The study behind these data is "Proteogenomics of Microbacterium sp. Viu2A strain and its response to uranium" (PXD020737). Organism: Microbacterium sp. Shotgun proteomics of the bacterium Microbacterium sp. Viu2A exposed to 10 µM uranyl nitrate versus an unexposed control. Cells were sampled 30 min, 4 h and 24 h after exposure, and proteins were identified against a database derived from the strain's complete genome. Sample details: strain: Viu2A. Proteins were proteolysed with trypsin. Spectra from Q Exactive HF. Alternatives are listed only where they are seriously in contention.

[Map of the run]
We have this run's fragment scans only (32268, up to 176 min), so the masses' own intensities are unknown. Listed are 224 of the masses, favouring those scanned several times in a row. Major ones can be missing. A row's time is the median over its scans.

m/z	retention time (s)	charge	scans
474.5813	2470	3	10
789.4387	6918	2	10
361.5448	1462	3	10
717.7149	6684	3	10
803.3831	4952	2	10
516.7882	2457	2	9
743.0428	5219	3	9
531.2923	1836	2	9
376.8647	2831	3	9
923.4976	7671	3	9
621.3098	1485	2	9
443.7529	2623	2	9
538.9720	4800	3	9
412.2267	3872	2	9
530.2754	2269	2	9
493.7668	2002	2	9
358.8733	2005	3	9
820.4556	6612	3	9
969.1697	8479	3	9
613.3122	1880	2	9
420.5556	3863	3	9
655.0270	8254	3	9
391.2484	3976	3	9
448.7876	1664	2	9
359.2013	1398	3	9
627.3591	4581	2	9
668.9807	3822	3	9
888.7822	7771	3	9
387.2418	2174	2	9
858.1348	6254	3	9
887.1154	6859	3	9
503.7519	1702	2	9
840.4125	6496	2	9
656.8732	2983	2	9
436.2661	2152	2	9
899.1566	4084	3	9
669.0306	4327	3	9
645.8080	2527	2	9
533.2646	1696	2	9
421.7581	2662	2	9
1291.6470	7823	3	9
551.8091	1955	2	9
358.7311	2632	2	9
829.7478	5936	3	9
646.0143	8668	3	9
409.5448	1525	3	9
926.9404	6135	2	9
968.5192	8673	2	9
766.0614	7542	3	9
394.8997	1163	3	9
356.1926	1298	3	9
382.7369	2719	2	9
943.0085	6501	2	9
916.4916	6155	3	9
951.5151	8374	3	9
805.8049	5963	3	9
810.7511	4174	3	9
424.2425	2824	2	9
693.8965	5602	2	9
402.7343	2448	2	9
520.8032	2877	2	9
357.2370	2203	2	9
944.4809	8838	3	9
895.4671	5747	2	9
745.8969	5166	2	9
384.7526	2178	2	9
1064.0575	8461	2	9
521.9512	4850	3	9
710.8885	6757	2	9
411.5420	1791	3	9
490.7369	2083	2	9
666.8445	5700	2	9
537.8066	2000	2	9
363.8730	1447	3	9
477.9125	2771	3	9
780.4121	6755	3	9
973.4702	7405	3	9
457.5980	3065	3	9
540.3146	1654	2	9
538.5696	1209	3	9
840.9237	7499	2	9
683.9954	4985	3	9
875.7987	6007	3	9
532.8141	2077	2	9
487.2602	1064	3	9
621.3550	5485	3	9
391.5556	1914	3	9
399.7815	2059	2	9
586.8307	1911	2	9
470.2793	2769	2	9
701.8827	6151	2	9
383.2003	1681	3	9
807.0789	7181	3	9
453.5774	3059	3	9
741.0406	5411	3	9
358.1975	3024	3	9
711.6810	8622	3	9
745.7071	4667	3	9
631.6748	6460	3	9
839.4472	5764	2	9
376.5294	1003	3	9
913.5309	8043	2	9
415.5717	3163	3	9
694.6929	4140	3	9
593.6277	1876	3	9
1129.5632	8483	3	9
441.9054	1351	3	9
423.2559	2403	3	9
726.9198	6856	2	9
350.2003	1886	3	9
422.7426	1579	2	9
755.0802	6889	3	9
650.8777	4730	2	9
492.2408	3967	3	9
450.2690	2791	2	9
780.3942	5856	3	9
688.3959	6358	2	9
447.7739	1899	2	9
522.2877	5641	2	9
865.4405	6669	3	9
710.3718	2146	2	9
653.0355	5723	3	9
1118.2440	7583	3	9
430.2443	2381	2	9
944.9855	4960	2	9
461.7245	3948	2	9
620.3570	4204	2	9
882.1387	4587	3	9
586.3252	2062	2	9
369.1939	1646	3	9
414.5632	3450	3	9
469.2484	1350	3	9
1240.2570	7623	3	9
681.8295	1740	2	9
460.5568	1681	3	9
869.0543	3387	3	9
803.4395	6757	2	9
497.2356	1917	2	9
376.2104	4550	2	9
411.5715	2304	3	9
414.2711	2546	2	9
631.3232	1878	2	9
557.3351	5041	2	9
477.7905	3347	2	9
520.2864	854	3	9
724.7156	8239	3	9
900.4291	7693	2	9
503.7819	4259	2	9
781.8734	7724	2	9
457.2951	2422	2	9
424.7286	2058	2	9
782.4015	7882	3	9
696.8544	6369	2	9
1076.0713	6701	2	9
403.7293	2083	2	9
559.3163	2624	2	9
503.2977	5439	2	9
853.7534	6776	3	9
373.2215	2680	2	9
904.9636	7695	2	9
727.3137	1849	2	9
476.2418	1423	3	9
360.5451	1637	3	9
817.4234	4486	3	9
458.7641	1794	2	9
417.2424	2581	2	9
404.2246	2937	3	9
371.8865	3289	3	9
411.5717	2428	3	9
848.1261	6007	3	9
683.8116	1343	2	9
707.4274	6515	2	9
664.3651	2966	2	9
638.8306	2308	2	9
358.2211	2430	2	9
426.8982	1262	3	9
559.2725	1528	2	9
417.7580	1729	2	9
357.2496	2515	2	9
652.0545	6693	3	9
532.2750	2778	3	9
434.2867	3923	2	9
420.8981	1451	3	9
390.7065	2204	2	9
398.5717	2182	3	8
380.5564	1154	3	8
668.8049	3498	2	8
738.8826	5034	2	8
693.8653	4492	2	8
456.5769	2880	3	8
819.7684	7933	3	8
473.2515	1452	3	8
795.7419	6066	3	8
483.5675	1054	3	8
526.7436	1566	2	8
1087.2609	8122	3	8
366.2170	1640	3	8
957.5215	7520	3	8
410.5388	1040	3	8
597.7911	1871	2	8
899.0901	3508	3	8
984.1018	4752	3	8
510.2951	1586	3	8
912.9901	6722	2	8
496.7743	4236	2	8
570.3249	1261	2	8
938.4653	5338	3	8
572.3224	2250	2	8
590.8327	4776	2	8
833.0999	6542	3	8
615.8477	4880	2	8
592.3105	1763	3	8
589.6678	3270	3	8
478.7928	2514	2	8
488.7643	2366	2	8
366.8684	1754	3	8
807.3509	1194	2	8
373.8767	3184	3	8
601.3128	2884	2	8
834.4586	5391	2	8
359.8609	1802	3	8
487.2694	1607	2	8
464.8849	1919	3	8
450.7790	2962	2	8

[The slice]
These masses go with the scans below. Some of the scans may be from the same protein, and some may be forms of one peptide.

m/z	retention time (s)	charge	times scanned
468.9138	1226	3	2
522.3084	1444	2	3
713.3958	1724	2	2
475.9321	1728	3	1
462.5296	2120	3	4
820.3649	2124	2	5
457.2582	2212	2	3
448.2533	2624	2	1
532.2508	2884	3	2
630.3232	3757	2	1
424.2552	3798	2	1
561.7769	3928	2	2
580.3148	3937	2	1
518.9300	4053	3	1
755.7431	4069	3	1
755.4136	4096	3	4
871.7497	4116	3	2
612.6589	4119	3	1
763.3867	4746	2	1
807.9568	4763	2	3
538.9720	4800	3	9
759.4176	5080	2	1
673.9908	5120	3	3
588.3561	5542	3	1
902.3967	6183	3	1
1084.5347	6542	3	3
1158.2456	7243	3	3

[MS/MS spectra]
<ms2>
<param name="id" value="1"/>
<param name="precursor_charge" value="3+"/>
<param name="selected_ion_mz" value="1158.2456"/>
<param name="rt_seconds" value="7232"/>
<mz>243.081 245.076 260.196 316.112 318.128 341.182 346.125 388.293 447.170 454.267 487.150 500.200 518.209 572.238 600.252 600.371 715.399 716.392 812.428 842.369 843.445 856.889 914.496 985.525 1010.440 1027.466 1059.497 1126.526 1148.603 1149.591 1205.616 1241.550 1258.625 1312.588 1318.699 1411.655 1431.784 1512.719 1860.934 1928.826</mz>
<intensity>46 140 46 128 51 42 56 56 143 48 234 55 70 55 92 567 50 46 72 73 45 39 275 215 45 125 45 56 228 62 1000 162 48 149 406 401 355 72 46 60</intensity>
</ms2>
Shortlist: no peptide assigned

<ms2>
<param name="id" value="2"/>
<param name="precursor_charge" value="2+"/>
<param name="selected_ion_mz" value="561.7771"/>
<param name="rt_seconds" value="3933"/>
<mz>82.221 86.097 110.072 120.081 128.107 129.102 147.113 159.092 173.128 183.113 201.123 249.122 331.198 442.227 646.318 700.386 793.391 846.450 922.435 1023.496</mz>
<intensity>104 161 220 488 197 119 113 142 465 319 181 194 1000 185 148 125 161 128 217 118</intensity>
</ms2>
Shortlist:
#1 VTEFWEPSK, 0.99
From: Pyridoxamine 5'-phosphate oxidase family protein (PWF71_09860, A0AAJ5V905, Microbacterium maritypicum)
Assignments: {"147.11": "y1", "331.20": "y3", "646.32": "y5", "793.39": "y6", "922.44": "y7", "1023.50": "y8", "201.12": "b2", "129.10": "y1-H2O", "442.23": "y4-H2O", "183.11": "b2-H2O", "173.13": "a2", "120.08": "immonium F", "159.09": "immonium W"}

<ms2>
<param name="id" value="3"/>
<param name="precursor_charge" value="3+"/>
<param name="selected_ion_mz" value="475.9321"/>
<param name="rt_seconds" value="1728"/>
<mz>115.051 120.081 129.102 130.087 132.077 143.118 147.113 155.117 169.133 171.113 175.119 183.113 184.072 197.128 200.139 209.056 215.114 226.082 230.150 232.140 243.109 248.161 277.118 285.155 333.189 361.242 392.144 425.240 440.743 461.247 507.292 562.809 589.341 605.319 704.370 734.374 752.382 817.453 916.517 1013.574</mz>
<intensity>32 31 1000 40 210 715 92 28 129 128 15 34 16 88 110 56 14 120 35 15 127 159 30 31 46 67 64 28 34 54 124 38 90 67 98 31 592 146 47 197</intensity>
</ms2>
Shortlist:
#1 GINQPVLDKQTGR, 0.99
From: Carbamoyl phosphate synthase small chain (carA, A0AAD3X6U0, Microbacterium maritypicum)
Assignments: {"175.12": "y1", "232.14": "y2", "333.19": "y3", "461.25": "y4", "589.34": "y5", "704.37": "y6", "817.45": "y7", "916.52": "y8", "1013.57": "y9", "507.29": "y9++", "171.11": "b2", "285.16": "b3", "215.11": "y2-NH3", "562.81": "y10-NH3++", "143.12": "a2", "425.24": "int(PVLD)"}

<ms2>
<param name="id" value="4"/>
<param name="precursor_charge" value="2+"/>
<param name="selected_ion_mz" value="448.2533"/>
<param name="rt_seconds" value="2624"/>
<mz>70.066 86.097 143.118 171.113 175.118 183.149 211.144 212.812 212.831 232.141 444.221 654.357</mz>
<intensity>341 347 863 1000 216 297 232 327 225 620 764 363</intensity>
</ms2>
Shortlist:
#1 GIAPLPDGR, 0.99
From: Amidohydrolase family protein (F6W70_07970, A0AAD3X5D4, Microbacterium maritypicum)
Assignments: {"175.12": "y1", "232.14": "y2", "444.22": "y4", "654.36": "y6", "171.11": "b2", "143.12": "a2", "183.15": "int(PL-CO)", "211.14": "int(PL)", "70.07": "immonium P", "86.10": "immonium L/I"}

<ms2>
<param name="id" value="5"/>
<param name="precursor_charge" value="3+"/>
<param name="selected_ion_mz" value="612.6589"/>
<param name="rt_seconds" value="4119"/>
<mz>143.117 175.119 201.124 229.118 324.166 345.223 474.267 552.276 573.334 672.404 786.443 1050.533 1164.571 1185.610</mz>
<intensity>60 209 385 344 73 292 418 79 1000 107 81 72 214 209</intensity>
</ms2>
Shortlist:
#1 VEVSHVGLNDNVVEGLR, 0.99
From: Carbamoyl phosphate synthase small chain (carA, A0AAD3X6U0, Microbacterium maritypicum)
Assignments: {"175.12": "y1", "345.22": "y3", "474.27": "y4", "573.33": "y5", "672.40": "y6", "786.44": "y7", "1185.61": "y11", "229.12": "b2", "552.28": "b5", "1050.53": "b10", "1164.57": "b11", "201.12": "a2", "324.17": "int(VSH)"}

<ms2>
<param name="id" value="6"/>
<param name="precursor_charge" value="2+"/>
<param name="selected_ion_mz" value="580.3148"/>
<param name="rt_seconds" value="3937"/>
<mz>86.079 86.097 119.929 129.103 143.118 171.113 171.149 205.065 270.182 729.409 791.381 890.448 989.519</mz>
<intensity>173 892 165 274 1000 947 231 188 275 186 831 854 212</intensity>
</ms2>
Shortlist:
#1 GLVVDELAESK, 0.90
From: Monovalent cation/H(+) antiporter subunit G (mnhG, A0AAJ5VBG9, Microbacterium maritypicum)
Assignments: {"791.38": "y7", "890.45": "y8", "989.52": "y9", "171.11": "b2", "270.18": "b3", "129.10": "y1-H2O", "143.12": "a2", "86.10": "immonium L/I"}

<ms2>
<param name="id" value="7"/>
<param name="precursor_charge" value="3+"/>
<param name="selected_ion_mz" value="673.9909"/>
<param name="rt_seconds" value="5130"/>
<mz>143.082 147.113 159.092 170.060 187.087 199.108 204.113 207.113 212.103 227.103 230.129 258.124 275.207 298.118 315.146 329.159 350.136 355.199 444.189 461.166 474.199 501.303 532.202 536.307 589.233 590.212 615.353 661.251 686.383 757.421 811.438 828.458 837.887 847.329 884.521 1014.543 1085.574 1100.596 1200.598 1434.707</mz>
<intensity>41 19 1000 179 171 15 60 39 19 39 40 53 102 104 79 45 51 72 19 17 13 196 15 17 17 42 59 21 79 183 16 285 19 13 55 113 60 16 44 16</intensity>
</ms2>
Shortlist:
#1 AAWQESFDAWAAANPEKK, 0.99
From: Transketolase (F6W70_09390, A0AAD4A0F8, Microbacterium maritypicum)
Assignments: {"147.11": "y1", "275.21": "y2", "501.30": "y4", "615.35": "y5", "686.38": "y6", "757.42": "y7", "828.46": "y8", "1014.54": "y9", "1085.57": "y10", "1200.60": "y11", "1434.71": "y13", "143.08": "b2", "329.16": "b3", "811.44": "y8-NH3", "837.89": "y15-NH3++", "199.11": "int(PE-CO)", "212.10": "int(NP)", "227.10": "int(PE)", "230.13": "int(AW-CO)", "258.12": "int(AW)", "315.15": "int(WQ)", "350.14": "int(SFD)", "355.20": "int(PEK)", "444.19": "int(WQE)", "159.09": "immonium W"}

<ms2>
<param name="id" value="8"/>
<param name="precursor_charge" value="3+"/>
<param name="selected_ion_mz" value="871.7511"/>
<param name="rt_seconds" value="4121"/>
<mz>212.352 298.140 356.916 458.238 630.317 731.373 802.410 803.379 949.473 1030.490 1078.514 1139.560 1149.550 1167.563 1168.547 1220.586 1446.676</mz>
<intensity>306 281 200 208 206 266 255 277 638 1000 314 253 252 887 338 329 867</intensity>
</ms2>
Shortlist:
#1 SERPAFDLNHPEAAEFATTAPGER, 0.90
From: Cytochrome c oxidase subunit 1 (ctaD1, A0A4Y4B317, Microbacterium maritypicum)
Assignments: {"458.24": "y4", "630.32": "y6", "731.37": "y7", "802.41": "y8", "949.47": "y9", "1078.51": "y10", "1149.55": "y11", "1220.59": "y12", "1446.68": "y14", "803.38": "b7", "1030.49": "b9", "1167.56": "b10", "1139.56": "a10", "298.14": "int(PEA)"}

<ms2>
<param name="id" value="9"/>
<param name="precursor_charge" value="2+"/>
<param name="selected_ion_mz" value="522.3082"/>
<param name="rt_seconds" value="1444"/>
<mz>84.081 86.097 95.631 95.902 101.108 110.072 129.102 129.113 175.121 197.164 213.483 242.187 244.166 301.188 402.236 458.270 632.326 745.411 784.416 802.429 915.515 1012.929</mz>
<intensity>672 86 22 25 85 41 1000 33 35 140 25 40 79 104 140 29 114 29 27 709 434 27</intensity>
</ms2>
Shortlist:
#1 KLPLGM(+15.99)GRR, 0.85
From: NAD(P)/FAD-dependent oxidoreductase (PWF71_16330, A0AAJ5VAU2, Microbacterium maritypicum)
Assignments: {"175.12": "y1", "802.43": "y7", "915.52": "y8", "458.27": "y8++", "242.19": "b2", "101.11": "a1", "84.08": "immonium K-NH3", "86.10": "immonium L/I", "129.11": "immonium R"}

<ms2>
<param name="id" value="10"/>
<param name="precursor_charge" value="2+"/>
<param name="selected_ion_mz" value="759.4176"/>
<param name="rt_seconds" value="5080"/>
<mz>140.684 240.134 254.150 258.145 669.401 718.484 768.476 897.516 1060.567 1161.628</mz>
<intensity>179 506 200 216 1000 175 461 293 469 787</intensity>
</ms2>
Shortlist:
#1 GSIVTYEVPGAGVLR, 0.90
From: Glycosyltransferase family 4 protein (PWF71_10715, A0AAJ5SJX9, Microbacterium maritypicum)
Assignments: {"669.40": "y7", "768.48": "y8", "897.52": "y9", "1060.57": "y10", "1161.63": "y11", "258.15": "b3", "240.13": "b3-H2O", "254.15": "int(VPG)"}

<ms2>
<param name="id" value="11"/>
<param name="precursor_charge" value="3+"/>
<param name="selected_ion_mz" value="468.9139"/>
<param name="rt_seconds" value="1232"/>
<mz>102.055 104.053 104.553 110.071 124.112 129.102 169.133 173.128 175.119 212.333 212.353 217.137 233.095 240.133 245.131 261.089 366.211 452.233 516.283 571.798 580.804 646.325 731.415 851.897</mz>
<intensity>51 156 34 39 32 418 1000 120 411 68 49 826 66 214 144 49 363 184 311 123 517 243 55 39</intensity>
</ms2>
Shortlist:
#1 LMEKGDTGRLER, 0.99
From: UTP--glucose-1-phosphate uridylyltransferase (galU, A0AAD3X3Z9, Microbacterium maritypicum)
Assignments: {"175.12": "y1", "731.42": "y6", "366.21": "y6++", "452.23": "y8++", "516.28": "y9++", "580.80": "y10++", "646.33": "y11++", "245.13": "b2", "571.80": "y10-H2O++", "217.14": "a2", "233.10": "int(ME-CO)", "261.09": "int(ME)", "102.06": "immonium E", "104.05": "immonium M"}

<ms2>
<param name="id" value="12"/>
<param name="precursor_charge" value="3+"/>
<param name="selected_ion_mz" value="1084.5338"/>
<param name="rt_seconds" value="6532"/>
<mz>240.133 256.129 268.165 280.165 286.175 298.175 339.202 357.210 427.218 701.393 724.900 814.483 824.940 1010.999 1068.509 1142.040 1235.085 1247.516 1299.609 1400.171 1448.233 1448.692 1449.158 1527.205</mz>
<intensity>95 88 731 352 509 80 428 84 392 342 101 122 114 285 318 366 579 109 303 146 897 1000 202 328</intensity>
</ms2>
Shortlist:
#1 VVSAPSLEWFDEQDAEYRESVLPASVTAR, 0.90
From: Transketolase (F6W70_09390, A0AAD4A0F8, Microbacterium maritypicum)
Assignments: {"701.39": "y7", "814.48": "y8", "724.90": "y13++", "824.94": "y15++", "1011.00": "y18++", "1068.51": "y19++", "1142.04": "y20++", "1235.09": "y21++", "1299.61": "y22++", "1527.21": "y27++", "286.18": "b3", "357.21": "b4", "268.17": "b3-H2O", "339.20": "b4-H2O", "256.13": "int(SAP)", "280.17": "int(PSL-H2O)", "298.18": "int(PSL)", "427.22": "int(PSLE)"}

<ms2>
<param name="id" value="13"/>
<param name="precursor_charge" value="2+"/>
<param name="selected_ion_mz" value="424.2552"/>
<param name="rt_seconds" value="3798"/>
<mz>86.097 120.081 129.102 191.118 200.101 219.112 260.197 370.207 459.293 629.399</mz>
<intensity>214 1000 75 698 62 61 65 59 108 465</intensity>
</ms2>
Shortlist:
#1 AFGIAQLK, 0.90
From: PH domain-containing protein (PWF71_03185, A0AAJ5VCF8, Microbacterium maritypicum)
Assignments: {"260.20": "y2", "459.29": "y4", "629.40": "y6", "219.11": "b2", "129.10": "y1-H2O", "191.12": "a2", "200.10": "int(AQ)", "370.21": "int(GIAQ)", "86.10": "immonium L/I", "120.08": "immonium F"}

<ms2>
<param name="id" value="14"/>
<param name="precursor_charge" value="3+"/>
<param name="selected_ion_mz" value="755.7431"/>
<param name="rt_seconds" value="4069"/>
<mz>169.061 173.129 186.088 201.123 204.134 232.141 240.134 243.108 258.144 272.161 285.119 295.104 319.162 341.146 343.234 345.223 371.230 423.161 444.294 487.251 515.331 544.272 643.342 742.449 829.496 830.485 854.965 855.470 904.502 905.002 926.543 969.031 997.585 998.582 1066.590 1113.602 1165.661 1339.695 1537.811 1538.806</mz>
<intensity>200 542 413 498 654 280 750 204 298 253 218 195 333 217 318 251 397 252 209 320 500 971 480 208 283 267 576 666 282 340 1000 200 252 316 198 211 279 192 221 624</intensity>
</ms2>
Shortlist:
#1 VTGLVEKPAQ(+0.98)EDAPSNLAVIGR, 0.65
#2 VTGLVEKPAQEDAPSNLAVIGR isolated at M+1, 0.15
From: UTP--glucose-1-phosphate uridylyltransferase (galU, A0AAD3X3Z9, Microbacterium maritypicum), if the peptide is right
Assignments, taking the likeliest candidate: {"232.14": "y2", "345.22": "y3", "444.29": "y4", "515.33": "y5", "742.45": "y7", "829.50": "y8", "926.54": "y9", "997.59": "y10", "1538.81": "y15", "201.12": "b2", "258.14": "b3", "371.23": "b4", "1339.70": "b13", "240.13": "b3-H2O", "173.13": "a2", "343.23": "a4", "272.16": "int(TGL)", "998.58": "y10 M+1"}

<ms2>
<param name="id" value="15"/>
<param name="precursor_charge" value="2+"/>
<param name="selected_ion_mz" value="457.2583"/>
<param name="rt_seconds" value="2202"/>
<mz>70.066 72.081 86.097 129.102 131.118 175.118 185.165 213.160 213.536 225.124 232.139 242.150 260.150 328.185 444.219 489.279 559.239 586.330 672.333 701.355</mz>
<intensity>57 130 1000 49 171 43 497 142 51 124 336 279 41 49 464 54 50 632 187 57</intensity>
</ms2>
Shortlist:
#1 LVDPGSGIR, 0.50
#2 IVDPGSGIR, 0.50
From: GNAT family N-acetyltransferase (F6W70_16790, A0AAD3ZXB3, Microbacterium maritypicum)
Assignments, taking the likeliest candidate: {"175.12": "y1", "489.28": "y5", "586.33": "y6", "701.36": "y7", "213.16": "b2", "328.19": "b3", "185.17": "a2", "70.07": "immonium P", "72.08": "immonium V", "86.10": "immonium L/I"}

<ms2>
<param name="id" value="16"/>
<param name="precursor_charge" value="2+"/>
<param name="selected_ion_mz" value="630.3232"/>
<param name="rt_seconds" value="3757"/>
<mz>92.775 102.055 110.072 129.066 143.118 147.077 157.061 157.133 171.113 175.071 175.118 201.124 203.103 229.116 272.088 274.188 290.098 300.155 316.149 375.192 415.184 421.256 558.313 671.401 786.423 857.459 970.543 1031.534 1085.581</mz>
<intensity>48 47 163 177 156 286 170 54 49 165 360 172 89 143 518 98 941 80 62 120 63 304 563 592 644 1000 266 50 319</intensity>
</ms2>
Shortlist:
#1 SSDLADIHFVR, 0.99
From: UTP--glucose-1-phosphate uridylyltransferase (galU, A0AAD3X3Z9, Microbacterium maritypicum)
Assignments: {"175.12": "y1", "274.19": "y2", "421.26": "y3", "558.31": "y4", "671.40": "y5", "786.42": "y6", "857.46": "y7", "970.54": "y8", "1085.58": "y9", "175.07": "b2", "290.10": "b3", "157.06": "b2-H2O", "272.09": "b3-H2O", "147.08": "a2", "201.12": "int(DL-CO)", "229.12": "int(DL)", "300.16": "int(DLA)", "316.15": "int(SDL)", "415.18": "int(DLAD)", "110.07": "immonium H"}

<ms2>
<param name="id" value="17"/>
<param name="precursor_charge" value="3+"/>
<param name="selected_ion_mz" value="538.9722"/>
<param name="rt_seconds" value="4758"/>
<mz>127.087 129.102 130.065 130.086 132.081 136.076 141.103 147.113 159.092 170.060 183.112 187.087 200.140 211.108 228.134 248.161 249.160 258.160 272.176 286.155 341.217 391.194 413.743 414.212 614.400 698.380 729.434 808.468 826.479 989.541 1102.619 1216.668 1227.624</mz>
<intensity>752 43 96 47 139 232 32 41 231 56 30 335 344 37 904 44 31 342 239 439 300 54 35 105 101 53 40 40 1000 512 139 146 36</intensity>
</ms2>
Shortlist:
#1 VWINIYPDRPLTK, 0.98
From: 50S ribosomal protein L16 (rplP, A0ACD4B4L4, Microbacterium maritypicum)
Assignments: {"147.11": "y1", "248.16": "y2", "614.40": "y5", "826.48": "y7", "413.74": "y7++", "989.54": "y8", "1102.62": "y9", "1216.67": "y10", "286.16": "b2", "129.10": "y1-H2O", "130.09": "y1-NH3", "808.47": "y7-H2O", "258.16": "a2", "200.14": "int(IN-CO)", "228.13": "int(IN)", "341.22": "int(INI)", "414.21": "int(WIN)", "136.08": "immonium Y", "159.09": "immonium W"}

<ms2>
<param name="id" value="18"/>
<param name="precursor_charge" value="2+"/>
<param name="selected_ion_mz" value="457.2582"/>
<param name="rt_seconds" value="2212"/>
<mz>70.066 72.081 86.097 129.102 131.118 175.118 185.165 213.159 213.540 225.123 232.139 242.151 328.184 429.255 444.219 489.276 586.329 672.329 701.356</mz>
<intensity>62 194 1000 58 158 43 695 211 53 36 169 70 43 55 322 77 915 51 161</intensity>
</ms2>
Shortlist:
#1 LVDPGSGIR, 0.50
#2 IVDPGSGIR, 0.50
From: GNAT family N-acetyltransferase (F6W70_16790, A0AAD3ZXB3, Microbacterium maritypicum)
Assignments, taking the likeliest candidate: {"175.12": "y1", "489.28": "y5", "586.33": "y6", "701.36": "y7", "213.16": "b2", "328.18": "b3", "185.17": "a2", "70.07": "immonium P", "72.08": "immonium V", "86.10": "immonium L/I"}

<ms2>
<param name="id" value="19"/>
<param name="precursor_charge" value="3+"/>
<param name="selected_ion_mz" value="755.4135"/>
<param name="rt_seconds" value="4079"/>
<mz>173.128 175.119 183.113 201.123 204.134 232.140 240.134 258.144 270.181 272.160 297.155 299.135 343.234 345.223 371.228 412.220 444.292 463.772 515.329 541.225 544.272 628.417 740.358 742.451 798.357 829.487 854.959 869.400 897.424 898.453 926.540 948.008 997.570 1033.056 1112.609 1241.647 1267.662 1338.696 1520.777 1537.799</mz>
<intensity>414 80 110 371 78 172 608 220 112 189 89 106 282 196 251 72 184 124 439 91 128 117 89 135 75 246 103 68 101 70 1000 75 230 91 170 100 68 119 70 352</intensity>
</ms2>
Shortlist:
#1 VTGLVEKPAQEDAPSNLAVIGR, 0.99
From: UTP--glucose-1-phosphate uridylyltransferase (galU, A0AAD3X3Z9, Microbacterium maritypicum)
Assignments: {"175.12": "y1", "232.14": "y2", "345.22": "y3", "444.29": "y4", "515.33": "y5", "628.42": "y6", "742.45": "y7", "829.49": "y8", "926.54": "y9", "463.77": "y9++", "997.57": "y10", "1112.61": "y11", "1241.65": "y12", "1537.80": "y15", "201.12": "b2", "258.14": "b3", "371.23": "b4", "1267.66": "b12", "1338.70": "b13", "1520.78": "y15-NH3", "183.11": "b2-H2O", "240.13": "b3-H2O", "173.13": "a2", "343.23": "a4", "270.18": "int(GLV)", "272.16": "int(TGL)", "297.16": "int(PAQ)", "299.14": "int(PSN)", "412.22": "int(PSNL)", "541.23": "int(PAQED)"}

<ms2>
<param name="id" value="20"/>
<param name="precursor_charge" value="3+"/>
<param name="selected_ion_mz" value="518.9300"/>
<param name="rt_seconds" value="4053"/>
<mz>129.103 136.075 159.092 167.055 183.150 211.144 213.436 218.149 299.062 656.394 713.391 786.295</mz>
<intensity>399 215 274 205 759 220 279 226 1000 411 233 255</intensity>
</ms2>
Shortlist:
#1 MSHGC(+57.02)VNLPIDLAK, 0.60
From: L,D-transpeptidase (PWF71_04850, A0AAJ5VD39, Microbacterium maritypicum), if the peptide is right
Assignments: {"218.15": "y2", "656.39": "y6", "786.30": "b7", "129.10": "y1-H2O"}

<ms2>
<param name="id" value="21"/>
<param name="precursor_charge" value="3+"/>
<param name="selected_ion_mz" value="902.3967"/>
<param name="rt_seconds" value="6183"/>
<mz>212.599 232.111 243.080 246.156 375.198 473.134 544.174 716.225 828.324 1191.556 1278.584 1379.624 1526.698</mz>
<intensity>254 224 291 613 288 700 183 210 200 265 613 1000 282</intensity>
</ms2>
Shortlist:
#1 QMDDAGDIWFFTSEDTEKVDEAR, 0.90
From: Pyridoxamine 5'-phosphate oxidase family protein (PWF71_09860, A0AAJ5V905, Microbacterium maritypicum)
Assignments: {"246.16": "y2", "375.20": "y3", "1191.56": "y10", "1278.58": "y11", "1379.62": "y12", "1526.70": "y13", "243.08": "b2-NH3", "473.13": "b4-NH3", "544.17": "b5-NH3", "716.23": "b7-NH3", "828.32": "b8-H2O", "232.11": "a2"}

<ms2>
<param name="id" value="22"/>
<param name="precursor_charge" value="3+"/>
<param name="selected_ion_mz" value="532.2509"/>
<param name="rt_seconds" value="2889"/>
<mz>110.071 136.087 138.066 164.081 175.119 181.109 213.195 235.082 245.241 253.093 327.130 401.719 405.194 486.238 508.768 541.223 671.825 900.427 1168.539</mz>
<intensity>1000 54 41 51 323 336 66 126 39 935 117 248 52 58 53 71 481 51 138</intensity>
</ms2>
Shortlist:
#1 HDPNDVDWLGRDR, 0.90
From: Transketolase (F6W70_09390, A0AAD4A0F8, Microbacterium maritypicum)
Assignments: {"175.12": "y1", "401.72": "y6++", "508.77": "y8++", "671.83": "y11++", "253.09": "b2", "486.24": "y4-NH3", "900.43": "y7-NH3", "235.08": "b2-H2O", "327.13": "int(DPN)", "541.22": "int(PNDVD)", "110.07": "immonium H"}

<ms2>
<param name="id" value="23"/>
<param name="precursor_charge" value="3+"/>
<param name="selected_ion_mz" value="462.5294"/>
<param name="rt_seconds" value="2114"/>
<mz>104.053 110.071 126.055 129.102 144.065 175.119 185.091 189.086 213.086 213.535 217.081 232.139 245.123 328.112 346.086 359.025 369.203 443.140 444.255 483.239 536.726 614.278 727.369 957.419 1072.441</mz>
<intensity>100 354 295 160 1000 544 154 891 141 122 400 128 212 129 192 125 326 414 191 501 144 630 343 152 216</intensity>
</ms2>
Shortlist:
#1 DTPDDDIMNHGR, 0.99
From: Pyridoxamine 5'-phosphate oxidase family protein (PWF71_09860, A0AAJ5V905, Microbacterium maritypicum)
Assignments: {"175.12": "y1", "232.14": "y2", "369.20": "y3", "483.24": "y4", "614.28": "y5", "727.37": "y6", "957.42": "y8", "1072.44": "y9", "536.73": "y9++", "217.08": "b2", "189.09": "a2", "185.09": "int(PD-CO)", "213.09": "int(PD)", "328.11": "int(PDD)", "346.09": "int(DDD)", "443.14": "int(PDDD)", "104.05": "immonium M", "110.07": "immonium H"}

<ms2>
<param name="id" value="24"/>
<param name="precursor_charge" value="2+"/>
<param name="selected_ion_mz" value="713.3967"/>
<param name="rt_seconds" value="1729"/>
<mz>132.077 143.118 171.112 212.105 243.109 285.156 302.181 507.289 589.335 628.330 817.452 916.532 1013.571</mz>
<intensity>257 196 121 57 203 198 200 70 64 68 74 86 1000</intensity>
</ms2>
The same neutral mass as scan 3, in a different charge state and at about the same time. Recurring here: that scan's b2, b3, y5, y7, y9 and y9++.
Shortlist:
#1 GINQPVLDKQTGR, 0.99
From: Carbamoyl phosphate synthase small chain (carA, A0AAD3X6U0, Microbacterium maritypicum)
Assignments: {"589.34": "y5", "817.45": "y7", "1013.57": "y9", "507.29": "y9++", "171.11": "b2", "285.16": "b3", "143.12": "a2", "243.11": "int(NQ)"}

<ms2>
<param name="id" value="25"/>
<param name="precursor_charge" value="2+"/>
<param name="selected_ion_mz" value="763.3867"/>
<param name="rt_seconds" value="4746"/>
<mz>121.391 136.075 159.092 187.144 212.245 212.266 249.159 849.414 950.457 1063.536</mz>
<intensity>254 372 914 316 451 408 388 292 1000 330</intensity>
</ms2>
Shortlist:
#1 LYWLTAESNTTAR, 0.90
From: GNAT family N-acetyltransferase (F6W70_16790, A0AAD3ZXB3, Microbacterium maritypicum)
Assignments: {"849.41": "y8", "950.46": "y9", "1063.54": "y10", "249.16": "a2", "136.08": "immonium Y", "159.09": "immonium W"}

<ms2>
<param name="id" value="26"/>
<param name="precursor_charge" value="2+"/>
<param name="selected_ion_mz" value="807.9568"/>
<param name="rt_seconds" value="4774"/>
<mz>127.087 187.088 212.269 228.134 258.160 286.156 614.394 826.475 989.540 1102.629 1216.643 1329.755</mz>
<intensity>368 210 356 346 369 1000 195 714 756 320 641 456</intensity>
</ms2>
The same neutral mass as scan 17, in a different charge state and at about the same time. Recurring here: that scan's b2, y5, y7, y8 and y9.
Shortlist:
#1 VWINIYPDRPLTK, 0.90
From: 50S ribosomal protein L16 (rplP, A0ACD4B4L4, Microbacterium maritypicum)
Assignments: {"614.39": "y5", "826.48": "y7", "989.54": "y8", "1102.63": "y9", "1329.76": "y11", "286.16": "b2", "258.16": "a2", "228.13": "int(IN)"}

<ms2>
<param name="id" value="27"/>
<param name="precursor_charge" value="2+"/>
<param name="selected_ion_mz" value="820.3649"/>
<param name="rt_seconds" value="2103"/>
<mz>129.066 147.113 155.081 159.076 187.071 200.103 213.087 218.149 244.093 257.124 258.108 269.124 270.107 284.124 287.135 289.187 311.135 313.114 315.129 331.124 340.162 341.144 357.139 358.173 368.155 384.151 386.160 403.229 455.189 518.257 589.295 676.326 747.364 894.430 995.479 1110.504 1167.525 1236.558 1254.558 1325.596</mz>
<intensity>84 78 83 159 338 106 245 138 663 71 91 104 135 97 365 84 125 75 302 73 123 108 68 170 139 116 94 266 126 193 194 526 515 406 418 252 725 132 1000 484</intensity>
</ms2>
Shortlist:
#1 GEGAASGDTFASADNAAK, 0.99
From: Transketolase (F6W70_09390, A0AAD4A0F8, Microbacterium maritypicum)
Assignments: {"147.11": "y1", "218.15": "y2", "289.19": "y3", "403.23": "y4", "518.26": "y5", "589.30": "y6", "676.33": "y7", "747.36": "y8", "894.43": "y9", "995.48": "y10", "1110.50": "y11", "1167.53": "y12", "1254.56": "y13", "1325.60": "y14", "187.07": "b2", "244.09": "b3", "315.13": "b4", "1236.56": "y13-H2O", "368.16": "b5-H2O", "455.19": "b6-H2O", "159.08": "a2", "287.14": "a4", "129.07": "int(GA)", "200.10": "int(GAA)", "257.12": "int(NAA)", "258.11": "int(EGA)", "331.12": "int(ASGD)"}

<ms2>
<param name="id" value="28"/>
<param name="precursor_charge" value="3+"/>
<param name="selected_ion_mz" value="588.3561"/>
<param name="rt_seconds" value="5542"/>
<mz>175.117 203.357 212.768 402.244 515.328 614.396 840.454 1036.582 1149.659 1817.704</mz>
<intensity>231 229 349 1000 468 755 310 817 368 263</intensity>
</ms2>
Shortlist:
#1 VEVLRGDAPVLVIGLGR, 0.90
From: TrkA family potassium uptake protein (NMQ05_03625, A0ACD4B7L0, Microbacterium maritypicum)
Assignments: {"175.12": "y1", "402.24": "y4", "515.33": "y5", "614.40": "y6", "840.45": "b8", "1036.58": "b10", "1149.66": "b11"}

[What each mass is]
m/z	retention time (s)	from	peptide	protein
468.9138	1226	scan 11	LMEKGDTGRLER	galU
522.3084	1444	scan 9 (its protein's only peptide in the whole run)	KLPLGM(+15.99)GRR	NAD(P)/FAD-dependent oxidoreductase (A0AAJ5VAU2) (rests on one peptide)
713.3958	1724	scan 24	GINQPVLDKQTGR	carA
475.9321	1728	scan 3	GINQPVLDKQTGR	carA
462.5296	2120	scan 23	DTPDDDIMNHGR	Pyridoxamine 5'-phosphate oxidase family protein (A0AAJ5V905)
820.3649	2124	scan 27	GEGAASGDTFASADNAAK	Transketolase (A0AAD4A0F8)
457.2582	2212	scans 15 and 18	LVDPGSGIR (I or L uncertain)	GNAT family N-acetyltransferase (A0AAD3ZXB3)
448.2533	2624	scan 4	GIAPLPDGR	Amidohydrolase family protein (A0AAD3X5D4)
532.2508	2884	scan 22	HDPNDVDWLGRDR	Transketolase (A0AAD4A0F8)
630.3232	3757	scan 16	SSDLADIHFVR	galU
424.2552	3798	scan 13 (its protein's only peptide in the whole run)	AFGIAQLK	PH domain-containing protein (A0AAJ5VCF8) (rests on one peptide)
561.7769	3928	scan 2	VTEFWEPSK	Pyridoxamine 5'-phosphate oxidase family protein (A0AAJ5V905)
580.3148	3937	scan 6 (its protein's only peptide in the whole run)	GLVVDELAESK	mnhG (rests on one peptide)
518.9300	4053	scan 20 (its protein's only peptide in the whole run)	MSHGC(+57.02)VNLPIDLAK (uncertain)	L,D-transpeptidase (A0AAJ5VD39), if the peptide is right (rests on one peptide)
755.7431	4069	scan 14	VTGLVEKPAQ(+0.98)EDAPSNLAVIGR (uncertain)	galU, if the peptide is right
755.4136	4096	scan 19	VTGLVEKPAQEDAPSNLAVIGR	galU
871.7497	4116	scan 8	SERPAFDLNHPEAAEFATTAPGER	ctaD1
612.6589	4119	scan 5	VEVSHVGLNDNVVEGLR	carA
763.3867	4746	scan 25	LYWLTAESNTTAR	GNAT family N-acetyltransferase (A0AAD3ZXB3)
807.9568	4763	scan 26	VWINIYPDRPLTK	rplP
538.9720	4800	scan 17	VWINIYPDRPLTK	rplP
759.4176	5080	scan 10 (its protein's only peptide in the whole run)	GSIVTYEVPGAGVLR	Glycosyltransferase family 4 protein (A0AAJ5SJX9) (rests on one peptide)
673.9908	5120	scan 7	AAWQESFDAWAAANPEKK	Transketolase (A0AAD4A0F8)
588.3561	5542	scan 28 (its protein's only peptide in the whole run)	VEVLRGDAPVLVIGLGR	TrkA family potassium uptake protein (A0ACD4B7L0) (rests on one peptide)
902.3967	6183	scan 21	QMDDAGDIWFFTSEDTEKVDEAR	Pyridoxamine 5'-phosphate oxidase family protein (A0AAJ5V905)
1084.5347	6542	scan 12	VVSAPSLEWFDEQDAEYRESVLPASVTAR	Transketolase (A0AAD4A0F8)
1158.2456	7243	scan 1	unknown	-

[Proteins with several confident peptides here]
- Scans 2, 21 and 23: 3 peptides of Pyridoxamine 5'-phosphate oxidase family protein (PWF71_09860, A0AAJ5V905, Microbacterium maritypicum). These scans cover residues 43-65, 128-136 and 153-164 of its 167 residues.
- Scans 3, 5 and 24: 2 peptides of Carbamoyl phosphate synthase small chain (carA, A0AAD3X6U0, Microbacterium maritypicum). These scans cover residues 294-306 and 335-351 of its 392 residues.
- Scans 7, 12, 22 and 27: 4 peptides of Transketolase (F6W70_09390, A0AAD4A0F8, Microbacterium maritypicum). These scans cover residues 53-65, 322-339, 551-568 and 611-639 of its 703 residues.
- Scans 11, 16 and 19: 3 peptides of UTP--glucose-1-phosphate uridylyltransferase (galU, A0AAD3X3Z9, Microbacterium maritypicum). These scans cover residues 79-90, 94-104 and 187-208 of its 295 residues. Scan 14 may belong here too.
- Scans 15, 18 and 25: 2 peptides of GNAT family N-acetyltransferase (F6W70_16790, A0AAD3ZXB3, Microbacterium maritypicum). These scans cover residues 42-50 and 116-128 of its 148 residues.